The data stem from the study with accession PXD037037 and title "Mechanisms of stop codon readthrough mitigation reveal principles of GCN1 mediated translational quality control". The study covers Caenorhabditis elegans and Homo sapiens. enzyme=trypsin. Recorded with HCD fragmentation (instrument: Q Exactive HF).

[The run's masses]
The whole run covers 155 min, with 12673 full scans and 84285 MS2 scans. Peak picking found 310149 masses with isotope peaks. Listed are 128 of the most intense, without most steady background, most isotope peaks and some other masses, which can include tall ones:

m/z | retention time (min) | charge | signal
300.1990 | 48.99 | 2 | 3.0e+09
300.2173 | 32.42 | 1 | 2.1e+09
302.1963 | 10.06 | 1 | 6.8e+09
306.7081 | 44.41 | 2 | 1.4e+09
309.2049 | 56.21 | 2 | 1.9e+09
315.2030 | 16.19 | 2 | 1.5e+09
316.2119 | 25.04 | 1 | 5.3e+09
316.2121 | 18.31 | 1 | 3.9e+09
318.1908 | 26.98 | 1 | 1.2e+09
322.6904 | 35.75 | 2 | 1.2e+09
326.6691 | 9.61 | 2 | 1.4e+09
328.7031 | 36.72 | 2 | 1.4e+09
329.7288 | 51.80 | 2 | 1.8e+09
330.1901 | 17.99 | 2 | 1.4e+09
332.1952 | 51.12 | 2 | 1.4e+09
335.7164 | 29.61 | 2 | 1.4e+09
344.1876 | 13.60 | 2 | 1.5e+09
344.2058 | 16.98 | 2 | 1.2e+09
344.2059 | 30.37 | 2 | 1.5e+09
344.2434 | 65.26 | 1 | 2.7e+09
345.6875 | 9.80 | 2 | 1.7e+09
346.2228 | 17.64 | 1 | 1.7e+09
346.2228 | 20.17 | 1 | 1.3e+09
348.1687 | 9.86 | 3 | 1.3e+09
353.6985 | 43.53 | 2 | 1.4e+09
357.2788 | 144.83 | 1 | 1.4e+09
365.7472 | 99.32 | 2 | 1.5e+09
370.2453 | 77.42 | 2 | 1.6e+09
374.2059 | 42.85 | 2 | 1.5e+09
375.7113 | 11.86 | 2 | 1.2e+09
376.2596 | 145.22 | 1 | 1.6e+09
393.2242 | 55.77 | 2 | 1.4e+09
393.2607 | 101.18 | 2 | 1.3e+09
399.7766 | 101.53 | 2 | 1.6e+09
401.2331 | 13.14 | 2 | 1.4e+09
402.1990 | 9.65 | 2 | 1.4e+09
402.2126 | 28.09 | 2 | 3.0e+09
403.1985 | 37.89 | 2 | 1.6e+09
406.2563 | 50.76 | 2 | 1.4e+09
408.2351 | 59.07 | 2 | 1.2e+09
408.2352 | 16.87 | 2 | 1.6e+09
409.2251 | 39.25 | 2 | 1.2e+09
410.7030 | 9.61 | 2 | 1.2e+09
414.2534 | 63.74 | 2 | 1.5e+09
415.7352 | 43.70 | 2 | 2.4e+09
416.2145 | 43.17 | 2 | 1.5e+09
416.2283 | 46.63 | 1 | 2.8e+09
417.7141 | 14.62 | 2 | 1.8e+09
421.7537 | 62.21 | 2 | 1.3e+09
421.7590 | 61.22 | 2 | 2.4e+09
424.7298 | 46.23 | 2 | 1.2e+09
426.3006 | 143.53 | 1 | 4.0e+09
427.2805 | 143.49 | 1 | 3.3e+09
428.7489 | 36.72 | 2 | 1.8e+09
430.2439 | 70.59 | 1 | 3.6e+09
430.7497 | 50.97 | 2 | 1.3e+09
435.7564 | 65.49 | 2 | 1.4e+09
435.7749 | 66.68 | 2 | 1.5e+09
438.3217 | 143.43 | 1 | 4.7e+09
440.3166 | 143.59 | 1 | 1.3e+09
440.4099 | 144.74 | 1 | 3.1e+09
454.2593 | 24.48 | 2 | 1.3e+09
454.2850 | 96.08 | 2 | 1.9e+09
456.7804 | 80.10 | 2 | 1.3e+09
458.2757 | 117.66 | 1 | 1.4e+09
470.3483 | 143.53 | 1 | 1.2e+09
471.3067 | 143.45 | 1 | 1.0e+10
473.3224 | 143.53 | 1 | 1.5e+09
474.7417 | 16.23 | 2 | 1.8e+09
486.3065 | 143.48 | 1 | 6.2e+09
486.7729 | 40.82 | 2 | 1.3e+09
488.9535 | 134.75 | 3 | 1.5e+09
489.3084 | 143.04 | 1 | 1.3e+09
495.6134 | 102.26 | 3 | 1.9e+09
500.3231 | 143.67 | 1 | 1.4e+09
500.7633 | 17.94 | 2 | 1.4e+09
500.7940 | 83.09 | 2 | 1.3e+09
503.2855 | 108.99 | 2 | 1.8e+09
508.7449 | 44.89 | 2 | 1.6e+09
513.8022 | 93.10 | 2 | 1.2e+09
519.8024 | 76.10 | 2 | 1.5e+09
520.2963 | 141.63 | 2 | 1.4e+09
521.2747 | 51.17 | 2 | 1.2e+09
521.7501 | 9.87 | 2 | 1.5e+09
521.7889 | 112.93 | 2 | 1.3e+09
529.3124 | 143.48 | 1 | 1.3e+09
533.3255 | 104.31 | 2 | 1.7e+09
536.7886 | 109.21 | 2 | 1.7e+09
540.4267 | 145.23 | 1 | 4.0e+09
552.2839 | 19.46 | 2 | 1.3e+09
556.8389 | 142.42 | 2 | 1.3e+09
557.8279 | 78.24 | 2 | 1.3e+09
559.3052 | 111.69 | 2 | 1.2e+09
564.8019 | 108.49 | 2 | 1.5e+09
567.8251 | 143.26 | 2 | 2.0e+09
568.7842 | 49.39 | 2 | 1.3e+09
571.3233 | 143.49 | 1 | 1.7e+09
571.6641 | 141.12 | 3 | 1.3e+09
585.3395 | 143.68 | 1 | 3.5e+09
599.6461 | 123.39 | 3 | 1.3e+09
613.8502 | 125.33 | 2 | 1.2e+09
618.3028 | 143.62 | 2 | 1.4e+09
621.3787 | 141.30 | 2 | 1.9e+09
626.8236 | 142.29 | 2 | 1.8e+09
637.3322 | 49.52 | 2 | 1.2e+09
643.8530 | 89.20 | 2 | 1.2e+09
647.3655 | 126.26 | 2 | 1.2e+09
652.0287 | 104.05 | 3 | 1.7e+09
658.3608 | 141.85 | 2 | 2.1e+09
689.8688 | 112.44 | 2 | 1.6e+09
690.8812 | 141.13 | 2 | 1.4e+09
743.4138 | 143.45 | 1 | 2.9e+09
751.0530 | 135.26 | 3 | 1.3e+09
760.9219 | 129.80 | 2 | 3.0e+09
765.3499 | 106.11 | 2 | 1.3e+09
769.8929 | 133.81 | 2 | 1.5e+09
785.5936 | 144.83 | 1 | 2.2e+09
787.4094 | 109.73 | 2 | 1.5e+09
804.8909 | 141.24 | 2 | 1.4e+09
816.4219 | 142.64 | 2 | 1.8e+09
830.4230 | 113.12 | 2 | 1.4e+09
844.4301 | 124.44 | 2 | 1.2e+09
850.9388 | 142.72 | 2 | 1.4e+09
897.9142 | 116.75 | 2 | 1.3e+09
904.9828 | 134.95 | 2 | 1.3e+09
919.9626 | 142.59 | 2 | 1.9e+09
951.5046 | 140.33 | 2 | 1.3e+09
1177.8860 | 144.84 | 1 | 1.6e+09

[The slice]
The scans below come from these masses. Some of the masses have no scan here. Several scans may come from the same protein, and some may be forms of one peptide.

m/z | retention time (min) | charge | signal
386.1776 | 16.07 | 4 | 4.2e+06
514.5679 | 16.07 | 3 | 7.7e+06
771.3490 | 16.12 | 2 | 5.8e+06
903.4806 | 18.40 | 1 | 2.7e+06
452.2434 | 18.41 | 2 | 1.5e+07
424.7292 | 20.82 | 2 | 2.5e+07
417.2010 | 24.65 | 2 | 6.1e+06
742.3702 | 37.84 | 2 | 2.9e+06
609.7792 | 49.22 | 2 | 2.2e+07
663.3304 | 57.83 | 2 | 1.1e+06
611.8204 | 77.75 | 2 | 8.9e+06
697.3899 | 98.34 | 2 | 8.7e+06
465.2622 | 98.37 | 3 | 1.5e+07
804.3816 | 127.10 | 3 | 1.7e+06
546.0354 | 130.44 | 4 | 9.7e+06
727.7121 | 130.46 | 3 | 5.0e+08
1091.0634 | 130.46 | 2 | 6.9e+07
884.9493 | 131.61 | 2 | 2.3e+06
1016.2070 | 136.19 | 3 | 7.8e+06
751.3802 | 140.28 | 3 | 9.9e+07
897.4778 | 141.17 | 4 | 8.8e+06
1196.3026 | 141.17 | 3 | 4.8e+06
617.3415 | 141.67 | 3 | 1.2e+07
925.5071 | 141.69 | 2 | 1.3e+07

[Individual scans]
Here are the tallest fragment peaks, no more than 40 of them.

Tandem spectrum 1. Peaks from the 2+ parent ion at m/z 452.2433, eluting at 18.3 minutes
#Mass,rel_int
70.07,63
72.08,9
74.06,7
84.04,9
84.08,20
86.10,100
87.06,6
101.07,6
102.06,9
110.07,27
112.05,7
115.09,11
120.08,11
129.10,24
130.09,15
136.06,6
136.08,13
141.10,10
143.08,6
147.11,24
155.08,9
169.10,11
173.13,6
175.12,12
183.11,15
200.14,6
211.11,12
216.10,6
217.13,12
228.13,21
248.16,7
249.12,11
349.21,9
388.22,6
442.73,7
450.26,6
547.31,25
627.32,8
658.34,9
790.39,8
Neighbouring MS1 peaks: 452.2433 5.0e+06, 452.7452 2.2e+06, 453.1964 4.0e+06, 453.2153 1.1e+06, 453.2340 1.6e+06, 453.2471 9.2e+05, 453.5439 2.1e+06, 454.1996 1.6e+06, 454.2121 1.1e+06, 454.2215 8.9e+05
Candidates:
  LNEPTTTK, 99%
Protein: DUF1279 domain-containing protein (CELE_Y56A3A.22, Q9U237)
Peak identities:
* 70.07 = imm(P)
* 74.06 = imm(T)
* 84.04 = imm(E-18)
* 84.08 = imm(K-17)
* 86.10 = imm(L/I)
* 87.06 = imm(N)
* 102.06 = imm(E)
* 129.10 = y1-18
* 130.09 = y1-17
* 147.11 = y1
* 200.14 = a2
* 211.11 = b2-17
* 228.13 = b2
* 248.16 = y2
* 349.21 = y3
* 450.26 = y4
* 547.31 = y5
* 658.34 = y6-18
* 790.39 = y7

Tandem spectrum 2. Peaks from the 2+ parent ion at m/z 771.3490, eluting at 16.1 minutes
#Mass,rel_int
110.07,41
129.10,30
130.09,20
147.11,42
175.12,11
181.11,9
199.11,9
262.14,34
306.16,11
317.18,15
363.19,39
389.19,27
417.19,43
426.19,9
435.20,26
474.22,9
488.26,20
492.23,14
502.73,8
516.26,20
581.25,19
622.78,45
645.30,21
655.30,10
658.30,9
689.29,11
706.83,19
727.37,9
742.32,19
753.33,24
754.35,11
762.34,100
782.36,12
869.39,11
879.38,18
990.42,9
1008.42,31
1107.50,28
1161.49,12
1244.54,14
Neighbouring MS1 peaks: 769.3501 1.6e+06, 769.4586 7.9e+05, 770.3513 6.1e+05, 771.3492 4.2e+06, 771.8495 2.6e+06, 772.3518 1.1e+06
Candidates:
  EPAHVEHSYETDK, 99%
Protein: Large ribosomal subunit protein uL18m (mrpl-18, P34378)
Peak identities:
* 110.07 = imm(H)
* 129.10 = y1-18
* 130.09 = y1-17
* 147.11 = y1
* 199.11 = a2
* 262.14 = y2
* 306.16 = int PAH
* 363.19 = y3
* 417.19 = b4-18
* 435.20 = b4
* 474.22 = y4-18
* 492.23 = y4
* 516.26 = b5-18
* 581.25 = b10-18(2+)
* 622.78 = y10(2+)
* 645.30 = b6-18
* 655.30 = y5
* 658.30 = y11(2+)
* 689.29 = b12-18(2+)
* 706.83 = y12(2+)
* 742.32 = y6
* 762.34 = precursor-18(2+)
* 782.36 = b7-18
* 869.39 = b8-18
* 879.38 = y7
* 990.42 = y8-18
* 1008.42 = y8
* 1107.50 = y9
* 1161.49 = b10-18
* 1244.54 = y10

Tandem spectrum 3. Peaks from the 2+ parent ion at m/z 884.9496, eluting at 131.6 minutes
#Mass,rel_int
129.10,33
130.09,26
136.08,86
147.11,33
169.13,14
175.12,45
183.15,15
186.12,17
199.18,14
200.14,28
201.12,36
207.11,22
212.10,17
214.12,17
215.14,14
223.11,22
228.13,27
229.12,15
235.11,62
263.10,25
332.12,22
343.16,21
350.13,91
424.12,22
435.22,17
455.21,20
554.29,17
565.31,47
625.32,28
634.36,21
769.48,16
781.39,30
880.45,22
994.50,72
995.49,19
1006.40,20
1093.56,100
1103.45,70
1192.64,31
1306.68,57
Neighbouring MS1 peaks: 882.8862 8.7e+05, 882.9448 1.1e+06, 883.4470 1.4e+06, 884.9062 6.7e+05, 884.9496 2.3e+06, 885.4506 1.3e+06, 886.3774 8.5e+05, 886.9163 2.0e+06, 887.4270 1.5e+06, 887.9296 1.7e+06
Candidates:
  YADINVVNVTDNYIR, 99%
Protein: E3 ubiquitin-protein ligase E3D (CELE_Y71H2AM.3, Q2AAC0)
Peak identities:
* 136.08 = imm(Y)
* 175.12 = y1
* 186.12 = int NV-28
* 200.14 = int IN-28
* 201.12 = int VT
* 207.11 = a2
* 214.12 = int NV
* 228.13 = int IN
* 229.12 = int DI
* 235.11 = b2
* 332.12 = b3-18
* 343.16 = int DIN
* 350.13 = b3
* 565.31 = y4
* 781.39 = y6
* 880.45 = y7
* 994.50 = y8
* 1093.56 = y9
* 1192.64 = y10
* 1306.68 = y11

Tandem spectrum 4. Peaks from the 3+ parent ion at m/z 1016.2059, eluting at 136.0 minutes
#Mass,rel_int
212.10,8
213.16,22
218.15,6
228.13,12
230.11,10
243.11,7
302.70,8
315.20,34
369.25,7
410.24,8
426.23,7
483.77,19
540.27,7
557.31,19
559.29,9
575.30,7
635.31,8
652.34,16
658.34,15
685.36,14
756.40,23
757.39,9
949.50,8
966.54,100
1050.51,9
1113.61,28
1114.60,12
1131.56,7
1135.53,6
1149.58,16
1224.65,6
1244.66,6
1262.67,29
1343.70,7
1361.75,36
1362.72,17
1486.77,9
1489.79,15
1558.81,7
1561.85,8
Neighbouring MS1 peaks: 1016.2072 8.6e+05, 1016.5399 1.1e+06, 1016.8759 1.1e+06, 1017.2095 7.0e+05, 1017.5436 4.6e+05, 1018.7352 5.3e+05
Candidates:
  VLVGVNVDHDTLVQAGSTQFPLAQNQPAK, 99%
Protein: Peptidase_M16 domain-containing protein (ucr-2.1, G5EDD1)
Peak identities:
* 212.10 = int TQ-18
* 213.16 = b2
* 218.15 = y2
* 228.13 = int VQ
* 230.11 = int TQ
* 243.11 = int QN
* 315.20 = y3
* 369.25 = b4
* 410.24 = int PLAQ
* 426.23 = y4-17
* 483.77 = y9(2+)
* 540.27 = y5-17
* 557.31 = y5
* 575.30 = b11(2+)
* 652.34 = int PLAQNQ
* 685.36 = y6
* 756.40 = y7
* 949.50 = y18(2+)
* 966.54 = y9
* 1113.61 = y10
* 1131.56 = b11-18
* 1149.58 = b11
* 1224.65 = y11-17
* 1244.66 = b12-18
* 1262.67 = b12
* 1361.75 = b13
* 1486.77 = y14
* 1489.79 = b14

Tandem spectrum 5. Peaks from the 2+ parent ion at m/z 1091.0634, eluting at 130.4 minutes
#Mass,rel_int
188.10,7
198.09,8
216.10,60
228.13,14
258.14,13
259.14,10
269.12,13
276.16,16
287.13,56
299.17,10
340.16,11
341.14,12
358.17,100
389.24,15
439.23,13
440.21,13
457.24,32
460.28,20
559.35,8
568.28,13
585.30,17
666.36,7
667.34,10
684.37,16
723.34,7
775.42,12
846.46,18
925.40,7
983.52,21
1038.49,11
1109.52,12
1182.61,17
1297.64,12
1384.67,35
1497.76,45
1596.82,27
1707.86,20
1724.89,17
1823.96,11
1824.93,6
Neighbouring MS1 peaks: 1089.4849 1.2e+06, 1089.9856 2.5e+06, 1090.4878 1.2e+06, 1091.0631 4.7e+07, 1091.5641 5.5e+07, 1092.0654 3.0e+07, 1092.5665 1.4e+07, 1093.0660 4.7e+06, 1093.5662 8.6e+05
Candidates:
  NTAAVQVLSDAQHASEVALEK, 99%
Protein: Peptidase_M16 domain-containing protein (ucr-2.1, G5EDD1)
Peak identities:
* 188.10 = a2
* 198.09 = b2-18
* 216.10 = b2
* 228.13 = int VQ
* 258.14 = y2-18
* 259.14 = a3
* 269.12 = b3-18
* 276.16 = y2
* 287.13 = b3
* 299.17 = int AVQ
* 340.16 = b4-18
* 341.14 = b4-17
* 358.17 = b4
* 389.24 = y3
* 439.23 = b5-18
* 440.21 = b5-17
* 457.24 = b5
* 460.28 = y4
* 559.35 = y5
* 568.28 = b6-17
* 585.30 = b6
* 666.36 = b7-18
* 667.34 = b7-17
* 684.37 = b7
* 775.42 = y7
* 846.46 = y8
* 983.52 = y9
* 1182.61 = y11
* 1297.64 = y12
* 1384.67 = y13
* 1497.76 = y14
* 1596.82 = y15
* 1707.86 = y16-17
* 1724.89 = y16
* 1823.96 = y17

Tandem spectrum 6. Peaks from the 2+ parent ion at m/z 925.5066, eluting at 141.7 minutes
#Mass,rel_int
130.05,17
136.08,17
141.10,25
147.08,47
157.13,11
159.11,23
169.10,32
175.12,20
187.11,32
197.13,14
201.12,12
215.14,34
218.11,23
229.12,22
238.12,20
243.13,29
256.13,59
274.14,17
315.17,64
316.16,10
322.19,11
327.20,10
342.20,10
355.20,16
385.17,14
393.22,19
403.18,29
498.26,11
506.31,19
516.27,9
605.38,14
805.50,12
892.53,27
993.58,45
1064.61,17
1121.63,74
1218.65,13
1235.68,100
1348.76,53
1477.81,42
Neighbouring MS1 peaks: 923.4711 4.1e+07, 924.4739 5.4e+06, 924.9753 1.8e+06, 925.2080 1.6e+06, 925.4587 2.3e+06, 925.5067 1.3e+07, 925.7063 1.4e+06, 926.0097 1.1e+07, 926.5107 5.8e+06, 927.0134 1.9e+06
Candidates:
  VSSVELNGATSSIVLAFR, 99%
Protein: Peptidase_M16 domain-containing protein (ucr-2.1, G5EDD1)
Peak identities:
* 159.11 = a2
* 169.10 = b2-18
* 175.12 = y1
* 187.11 = b2
* 201.12 = int SI
* 215.14 = int EL-28
* 229.12 = int VE
* 243.13 = int EL
* 256.13 = b3-18
* 274.14 = b3
* 322.19 = y2
* 342.20 = int VEL
* 355.20 = b4-18
* 393.22 = y3
* 403.18 = int SSVE
* 506.31 = y4
* 605.38 = y5
* 805.50 = y7
* 892.53 = y8
* 993.58 = y9
* 1064.61 = y10
* 1121.63 = y11
* 1218.65 = y12-17
* 1235.68 = y12
* 1348.76 = y13
* 1477.81 = y14

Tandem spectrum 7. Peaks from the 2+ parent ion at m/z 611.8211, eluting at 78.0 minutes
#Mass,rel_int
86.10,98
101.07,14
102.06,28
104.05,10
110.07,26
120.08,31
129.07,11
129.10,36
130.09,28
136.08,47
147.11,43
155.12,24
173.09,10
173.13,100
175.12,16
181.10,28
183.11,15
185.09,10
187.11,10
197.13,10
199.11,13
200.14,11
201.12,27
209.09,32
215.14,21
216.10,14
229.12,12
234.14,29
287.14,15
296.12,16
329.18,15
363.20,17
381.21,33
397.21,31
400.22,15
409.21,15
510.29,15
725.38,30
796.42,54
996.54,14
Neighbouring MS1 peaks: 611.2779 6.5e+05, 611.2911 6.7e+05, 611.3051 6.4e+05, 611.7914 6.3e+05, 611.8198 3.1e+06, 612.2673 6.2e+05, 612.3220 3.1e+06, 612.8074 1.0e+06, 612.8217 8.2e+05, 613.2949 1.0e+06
Candidates:
  EPSIASQLYSK, 99%
Protein: Large ribosomal subunit protein uL18m (mrpl-18, P34378)
Peak identities:
* 86.10 = imm(L/I)
* 101.07 = imm(Q)
* 102.06 = a1
* 129.10 = y1-18
* 130.09 = y1-17
* 136.08 = imm(Y)
* 147.11 = y1
* 173.13 = int SI-28
* 183.11 = int SI-18
* 185.09 = int PS
* 199.11 = a2
* 201.12 = int SI
* 209.09 = b2-18
* 216.10 = int SQ
* 234.14 = y2
* 287.14 = int ASQ
* 296.12 = b3-18
* 329.18 = int SQL
* 397.21 = y3
* 400.22 = int IASQ
* 409.21 = b4-18
* 510.29 = y4
* 725.38 = y6
* 796.42 = y7
* 996.54 = y9

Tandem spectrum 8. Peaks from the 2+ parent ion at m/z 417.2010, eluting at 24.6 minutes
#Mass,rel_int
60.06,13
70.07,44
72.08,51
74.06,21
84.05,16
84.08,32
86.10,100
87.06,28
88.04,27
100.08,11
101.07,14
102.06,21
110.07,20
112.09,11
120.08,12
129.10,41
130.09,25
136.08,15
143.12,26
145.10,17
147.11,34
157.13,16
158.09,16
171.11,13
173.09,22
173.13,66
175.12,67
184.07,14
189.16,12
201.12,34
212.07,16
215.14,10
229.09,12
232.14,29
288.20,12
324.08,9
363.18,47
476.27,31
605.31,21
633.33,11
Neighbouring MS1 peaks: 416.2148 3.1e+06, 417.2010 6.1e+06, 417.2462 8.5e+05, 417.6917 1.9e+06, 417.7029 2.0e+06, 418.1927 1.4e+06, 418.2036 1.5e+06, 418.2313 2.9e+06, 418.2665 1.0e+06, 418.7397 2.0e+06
Candidates:
  NNELMGR, 99%
Protein: Large ribosomal subunit protein uL18m (mrpl-18, P34378)
Peak identities:
* 84.05 = imm(E-18)
* 86.10 = imm(L/I)
* 87.06 = a1
* 102.06 = imm(E)
* 112.09 = imm(R-17)
* 158.09 = y1-17
* 175.12 = y1
* 212.07 = b2-17
* 229.09 = b2
* 232.14 = y2
* 363.18 = y3
* 476.27 = y4
* 605.31 = y5

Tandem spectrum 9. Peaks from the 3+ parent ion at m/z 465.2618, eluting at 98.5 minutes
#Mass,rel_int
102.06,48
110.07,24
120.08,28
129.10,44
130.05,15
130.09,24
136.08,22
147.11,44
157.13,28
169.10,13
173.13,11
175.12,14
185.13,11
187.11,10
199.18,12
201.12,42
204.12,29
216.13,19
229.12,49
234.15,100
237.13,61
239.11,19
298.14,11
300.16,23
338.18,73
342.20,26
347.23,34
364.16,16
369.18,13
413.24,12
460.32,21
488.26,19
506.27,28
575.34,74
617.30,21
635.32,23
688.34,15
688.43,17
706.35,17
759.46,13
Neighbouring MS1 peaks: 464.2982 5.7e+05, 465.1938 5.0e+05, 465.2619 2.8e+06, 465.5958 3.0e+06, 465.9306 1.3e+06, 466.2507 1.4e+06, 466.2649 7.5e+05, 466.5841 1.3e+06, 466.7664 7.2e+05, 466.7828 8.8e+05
Candidates:
  VHTPAEAIDLISK, 99%
Protein: Glycogen synthase kinase-3 (gsk-3, Q9U2Q9)
Peak identities:
* 102.06 = imm(E)
* 110.07 = imm(H)
* 129.10 = y1-18
* 130.09 = y1-17
* 147.11 = y1
* 157.13 = int AI-28
* 169.10 = int PA
* 173.13 = int IS-28
* 185.13 = int AI
* 201.12 = int IS
* 216.13 = y2-18
* 229.12 = int ID
* 234.15 = y2
* 237.13 = b2
* 239.11 = int HT
* 298.14 = int PAE
* 300.16 = int AID
* 338.18 = b3
* 342.20 = int IDL
* 347.23 = y3
* 369.18 = int PAEA
* 413.24 = int AIDL
* 460.32 = y4
* 488.26 = b5-18
* 506.27 = b5
* 575.34 = y5
* 617.30 = b6-18
* 635.32 = b6
* 688.43 = y6
* 706.35 = b7
* 759.46 = y7

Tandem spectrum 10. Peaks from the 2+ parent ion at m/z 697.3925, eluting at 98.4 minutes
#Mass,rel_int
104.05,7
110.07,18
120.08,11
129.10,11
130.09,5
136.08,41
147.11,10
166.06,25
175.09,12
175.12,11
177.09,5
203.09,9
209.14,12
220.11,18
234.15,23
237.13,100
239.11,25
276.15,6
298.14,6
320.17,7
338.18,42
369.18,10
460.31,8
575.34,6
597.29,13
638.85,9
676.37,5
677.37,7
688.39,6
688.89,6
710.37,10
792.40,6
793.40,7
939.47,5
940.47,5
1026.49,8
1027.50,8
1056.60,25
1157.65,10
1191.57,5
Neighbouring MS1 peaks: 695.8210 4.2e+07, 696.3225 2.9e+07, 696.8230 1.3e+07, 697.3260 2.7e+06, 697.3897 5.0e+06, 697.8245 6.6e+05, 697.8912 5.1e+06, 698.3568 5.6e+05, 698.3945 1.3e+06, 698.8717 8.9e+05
Same neutral mass as scan 9, at another charge and at about the same time. Recurring here: scan 9's b2, b3, y1, y2, y4 and y5.
Candidates:
  VHTPAEAIDLISK, 99%
Protein: Glycogen synthase kinase-3 (gsk-3, Q9U2Q9)
Peak identities:
* 110.07 = imm(H)
* 129.10 = y1-18
* 130.09 = y1-17
* 147.11 = y1
* 209.14 = a2
* 234.15 = y2
* 237.13 = b2
* 239.11 = int HT
* 298.14 = int PAE
* 320.17 = b3-18
* 338.18 = b3
* 369.18 = int PAEA
* 460.31 = y4
* 575.34 = y5
* 597.29 = int PAEAID
* 638.85 = y12-18(2+)
* 1056.60 = y10
* 1157.65 = y11

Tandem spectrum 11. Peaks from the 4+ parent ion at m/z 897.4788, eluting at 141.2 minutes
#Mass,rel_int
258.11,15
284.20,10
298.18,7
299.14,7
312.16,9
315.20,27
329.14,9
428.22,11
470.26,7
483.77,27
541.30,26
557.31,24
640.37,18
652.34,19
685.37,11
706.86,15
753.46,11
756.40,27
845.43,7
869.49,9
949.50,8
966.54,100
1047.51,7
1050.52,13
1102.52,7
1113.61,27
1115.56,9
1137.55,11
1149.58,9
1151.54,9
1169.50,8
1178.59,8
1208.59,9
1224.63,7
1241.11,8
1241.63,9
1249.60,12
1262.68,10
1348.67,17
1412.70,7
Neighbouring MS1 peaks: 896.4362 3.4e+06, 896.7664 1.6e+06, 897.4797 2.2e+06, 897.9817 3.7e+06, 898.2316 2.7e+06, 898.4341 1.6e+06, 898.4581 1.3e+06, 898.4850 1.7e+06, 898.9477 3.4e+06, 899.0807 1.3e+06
Compared with scan 4, the neutral mass is about 540.29 Da heavier. The peaks in common include scan 4's y3, y5, y6, y7, y9, y9(2+), y10 and y18(2+). Shifted by that mass: scan 4's b2 to 753.46 (b8 here).
Candidates:
  LVAGEAVLVGVNVDHDTLVQAGSTQFPLAQNQPAK, 90%
Protein: Peptidase_M16 domain-containing protein (ucr-2.1, G5EDD1)
Peak identities:
* 258.11 = int AGE
* 284.20 = b3
* 298.18 = y3-17
* 315.20 = y3
* 329.14 = int NVD
* 428.22 = int VNVD
* 470.26 = b5
* 483.77 = y9(2+)
* 541.30 = b6
* 557.31 = y5
* 640.37 = b7
* 652.34 = int PLAQNQ
* 685.37 = y6
* 706.86 = y13-17(2+)
* 753.46 = b8
* 756.40 = y7
* 869.49 = y8
* 949.50 = y18(2+)
* 966.54 = y9
* 1113.61 = y10

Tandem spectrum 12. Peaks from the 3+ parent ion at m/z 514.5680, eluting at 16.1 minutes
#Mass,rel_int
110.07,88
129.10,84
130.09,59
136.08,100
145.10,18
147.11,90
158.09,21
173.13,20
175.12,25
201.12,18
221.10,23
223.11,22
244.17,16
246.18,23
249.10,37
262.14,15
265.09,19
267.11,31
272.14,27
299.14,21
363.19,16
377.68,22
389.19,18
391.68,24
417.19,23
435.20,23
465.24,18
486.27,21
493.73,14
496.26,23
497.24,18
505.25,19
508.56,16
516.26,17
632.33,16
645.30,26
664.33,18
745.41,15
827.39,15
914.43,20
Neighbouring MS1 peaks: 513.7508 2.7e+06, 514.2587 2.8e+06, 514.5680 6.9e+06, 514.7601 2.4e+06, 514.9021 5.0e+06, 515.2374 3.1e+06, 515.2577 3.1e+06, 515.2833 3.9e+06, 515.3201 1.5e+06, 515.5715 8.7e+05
The same neutral mass as scan 2, at another charge and at about the same time. Recurring here: scan 2's b4, y1, y2 and y3.
Candidates:
  EPAHVEHSYETDK, 90%
Protein: Large ribosomal subunit protein uL18m (mrpl-18, P34378)
Peak identities:
* 110.07 = imm(H)
* 129.10 = y1-18
* 130.09 = y1-17
* 136.08 = imm(Y)
* 147.11 = y1
* 249.10 = int EH-18
* 262.14 = y2
* 267.11 = int EH
* 363.19 = y3
* 391.68 = b7-18(2+)
* 417.19 = b4-18
* 435.20 = b4
* 508.56 = precursor-18(3+)
* 516.26 = b5-18
* 645.30 = b6-18

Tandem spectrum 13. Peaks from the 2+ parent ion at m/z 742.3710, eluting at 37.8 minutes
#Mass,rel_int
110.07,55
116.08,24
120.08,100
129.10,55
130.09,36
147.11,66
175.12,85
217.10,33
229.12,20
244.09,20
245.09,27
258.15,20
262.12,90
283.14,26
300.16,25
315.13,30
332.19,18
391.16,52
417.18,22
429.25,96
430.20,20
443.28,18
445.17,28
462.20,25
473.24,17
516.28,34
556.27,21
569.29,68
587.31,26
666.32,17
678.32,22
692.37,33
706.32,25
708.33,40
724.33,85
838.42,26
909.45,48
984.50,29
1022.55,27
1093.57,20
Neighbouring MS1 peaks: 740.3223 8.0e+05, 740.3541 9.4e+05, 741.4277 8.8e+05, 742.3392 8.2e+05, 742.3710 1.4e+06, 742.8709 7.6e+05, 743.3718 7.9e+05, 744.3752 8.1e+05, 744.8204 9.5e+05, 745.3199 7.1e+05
Candidates: not identified

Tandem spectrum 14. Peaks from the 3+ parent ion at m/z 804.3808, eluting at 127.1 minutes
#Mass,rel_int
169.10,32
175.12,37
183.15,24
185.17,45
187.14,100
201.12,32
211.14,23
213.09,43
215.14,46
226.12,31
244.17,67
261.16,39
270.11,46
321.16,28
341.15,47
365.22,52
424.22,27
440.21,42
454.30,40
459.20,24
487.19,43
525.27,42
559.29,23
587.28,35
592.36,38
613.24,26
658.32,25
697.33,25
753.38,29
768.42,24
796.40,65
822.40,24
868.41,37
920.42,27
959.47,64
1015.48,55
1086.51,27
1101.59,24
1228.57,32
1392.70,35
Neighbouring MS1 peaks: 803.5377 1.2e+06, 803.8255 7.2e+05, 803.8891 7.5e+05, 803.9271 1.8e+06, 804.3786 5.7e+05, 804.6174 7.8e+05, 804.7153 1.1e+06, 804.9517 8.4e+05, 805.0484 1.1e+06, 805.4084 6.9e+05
Candidates:
  YDAHPLVYPDGPAFDDITYNK, 99%
Protein: Putative aminopeptidase-2 (T16G12.1, Q22531)
Peak identities:
* 226.12 = int GPA
* 261.16 = y2
* 270.11 = int PDG
* 341.15 = int DGPA
* 424.22 = y3
* 459.20 = a4
* 487.19 = b4
* 525.27 = y4
* 697.33 = b6
* 753.38 = y6
* 796.40 = b7
* 868.41 = y7
* 959.47 = b8
* 1015.48 = y8
* 1086.51 = y9
* 1228.57 = b11

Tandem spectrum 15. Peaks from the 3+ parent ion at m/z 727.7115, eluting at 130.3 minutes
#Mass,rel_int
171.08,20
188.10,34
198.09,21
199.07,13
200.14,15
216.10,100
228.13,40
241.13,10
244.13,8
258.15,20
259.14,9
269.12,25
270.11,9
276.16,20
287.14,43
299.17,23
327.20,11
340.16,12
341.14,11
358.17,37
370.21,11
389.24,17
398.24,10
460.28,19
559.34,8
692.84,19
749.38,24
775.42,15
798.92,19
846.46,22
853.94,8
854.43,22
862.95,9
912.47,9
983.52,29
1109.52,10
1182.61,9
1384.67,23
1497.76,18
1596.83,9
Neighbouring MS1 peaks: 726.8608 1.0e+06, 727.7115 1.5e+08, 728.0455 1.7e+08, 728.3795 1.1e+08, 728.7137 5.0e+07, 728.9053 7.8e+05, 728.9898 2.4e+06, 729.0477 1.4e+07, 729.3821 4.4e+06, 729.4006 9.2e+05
The same neutral mass as scan 5, in a different charge state and at about the same time. Shared peaks include that scan's y5, y7, y8, y9, y11, y13, y14 and y15.
Candidates:
  NTAAVQVLSDAQHASEVALEK, 99%
Protein: Peptidase_M16 domain-containing protein (ucr-2.1, G5EDD1)
Peak identities:
* 188.10 = a2
* 198.09 = b2-18
* 199.07 = b2-17
* 200.14 = int VQ-28
* 216.10 = b2
* 228.13 = int VQ
* 244.13 = int TAA
* 258.15 = y2-18
* 259.14 = a3
* 269.12 = b3-18
* 270.11 = b3-17
* 276.16 = y2
* 287.14 = b3
* 299.17 = int AVQ
* 327.20 = int VQV
* 340.16 = b4-18
* 341.14 = b4-17
* 358.17 = b4
* 370.21 = int AAVQ
* 389.24 = y3
* 398.24 = int AVQV
* 460.28 = y4
* 559.34 = y5
* 692.84 = y13(2+)
* 749.38 = y14(2+)
* 775.42 = y7
* 798.92 = y15(2+)
* 846.46 = y8
* 853.94 = y16-18(2+)
* 854.43 = y16-17(2+)
* 862.95 = y16(2+)
* 912.47 = y17(2+)
* 983.52 = y9
* 1182.61 = y11
* 1384.67 = y13
* 1497.76 = y14
* 1596.83 = y15

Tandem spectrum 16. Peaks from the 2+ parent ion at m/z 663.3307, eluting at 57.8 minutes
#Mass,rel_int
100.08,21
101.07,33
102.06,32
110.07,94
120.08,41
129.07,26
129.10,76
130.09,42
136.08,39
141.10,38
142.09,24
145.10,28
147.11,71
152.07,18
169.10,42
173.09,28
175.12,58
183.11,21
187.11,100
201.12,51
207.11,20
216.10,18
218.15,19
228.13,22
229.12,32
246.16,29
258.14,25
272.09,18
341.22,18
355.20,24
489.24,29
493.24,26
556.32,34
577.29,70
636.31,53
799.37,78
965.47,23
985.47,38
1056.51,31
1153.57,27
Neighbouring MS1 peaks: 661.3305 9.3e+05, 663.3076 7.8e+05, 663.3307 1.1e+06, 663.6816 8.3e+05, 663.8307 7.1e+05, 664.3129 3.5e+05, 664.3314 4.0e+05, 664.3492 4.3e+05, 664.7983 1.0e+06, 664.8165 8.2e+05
Candidates:
  ATPAK[+58.0055]YFGGEAR, 75%
Protein: Peptidase_M16 domain-containing protein (ucr-2.1, G5EDD1), if the peptide is right
Peak identities:
* 102.06 = imm(E)
* 120.08 = imm(F)
* 136.08 = imm(Y)
* 145.10 = a2
* 173.09 = b2
* 175.12 = y1
* 246.16 = y2
* 355.20 = int PAK[+58.0055]
* 489.24 = y5
* 493.24 = y8(2+)
* 577.29 = y10(2+)
* 636.31 = y6
* 799.37 = y7
* 985.47 = y8
* 1056.51 = y9
* 1153.57 = y10

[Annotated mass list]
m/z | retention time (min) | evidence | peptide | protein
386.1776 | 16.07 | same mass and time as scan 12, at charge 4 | EPAHVEHSYETDK | mrpl-18
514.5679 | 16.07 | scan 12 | EPAHVEHSYETDK | mrpl-18
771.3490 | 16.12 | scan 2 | EPAHVEHSYETDK | mrpl-18
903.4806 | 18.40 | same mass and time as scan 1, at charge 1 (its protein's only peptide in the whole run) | LNEPTTTK | DUF1279 domain-containing protein (Q9U237) (rests on one peptide)
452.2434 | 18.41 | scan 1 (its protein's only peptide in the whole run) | LNEPTTTK | DUF1279 domain-containing protein (Q9U237) (rests on one peptide)
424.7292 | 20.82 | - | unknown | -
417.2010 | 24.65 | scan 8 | NNELMGR | mrpl-18
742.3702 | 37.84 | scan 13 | unknown | -
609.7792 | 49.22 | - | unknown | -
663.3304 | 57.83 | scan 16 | ATPAK[+58.0055]YFGGEAR (uncertain) | ucr-2.1, if the peptide is right
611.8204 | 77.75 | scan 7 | EPSIASQLYSK | mrpl-18
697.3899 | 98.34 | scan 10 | VHTPAEAIDLISK | gsk-3
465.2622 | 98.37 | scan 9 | VHTPAEAIDLISK | gsk-3
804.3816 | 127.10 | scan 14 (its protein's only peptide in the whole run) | YDAHPLVYPDGPAFDDITYNK | T16G12.1 (rests on one peptide)
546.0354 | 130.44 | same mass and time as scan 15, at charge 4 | NTAAVQVLSDAQHASEVALEK | ucr-2.1
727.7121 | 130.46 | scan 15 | NTAAVQVLSDAQHASEVALEK | ucr-2.1
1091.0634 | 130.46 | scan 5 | NTAAVQVLSDAQHASEVALEK | ucr-2.1
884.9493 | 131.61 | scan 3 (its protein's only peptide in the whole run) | YADINVVNVTDNYIR | E3 ubiquitin-protein ligase E3D (Q2AAC0) (rests on one peptide)
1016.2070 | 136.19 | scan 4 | VLVGVNVDHDTLVQAGSTQFPLAQNQPAK | ucr-2.1
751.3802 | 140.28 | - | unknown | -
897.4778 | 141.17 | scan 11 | LVAGEAVLVGVNVDHDTLVQAGSTQFPLAQNQPAK | ucr-2.1
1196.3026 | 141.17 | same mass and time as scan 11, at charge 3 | LVAGEAVLVGVNVDHDTLVQAGSTQFPLAQNQPAK | ucr-2.1
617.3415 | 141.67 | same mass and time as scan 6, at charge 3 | VSSVELNGATSSIVLAFR | ucr-2.1
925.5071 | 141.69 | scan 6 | VSSVELNGATSSIVLAFR | ucr-2.1

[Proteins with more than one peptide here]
- Scans 2, 7, 8 and 12: 3 peptides of Large ribosomal subunit protein uL18m (mrpl-18, P34378). These scans cover residues 16-22, 72-82 and 138-150 of its 170 residues.
- Scans 4, 5, 6, 11 and 15: 4 peptides of Peptidase_M16 domain-containing protein (ucr-2.1, G5EDD1). These scans cover residues 50-67, 209-243 and 349-369 of its 424 residues. Scan 16 may belong here too.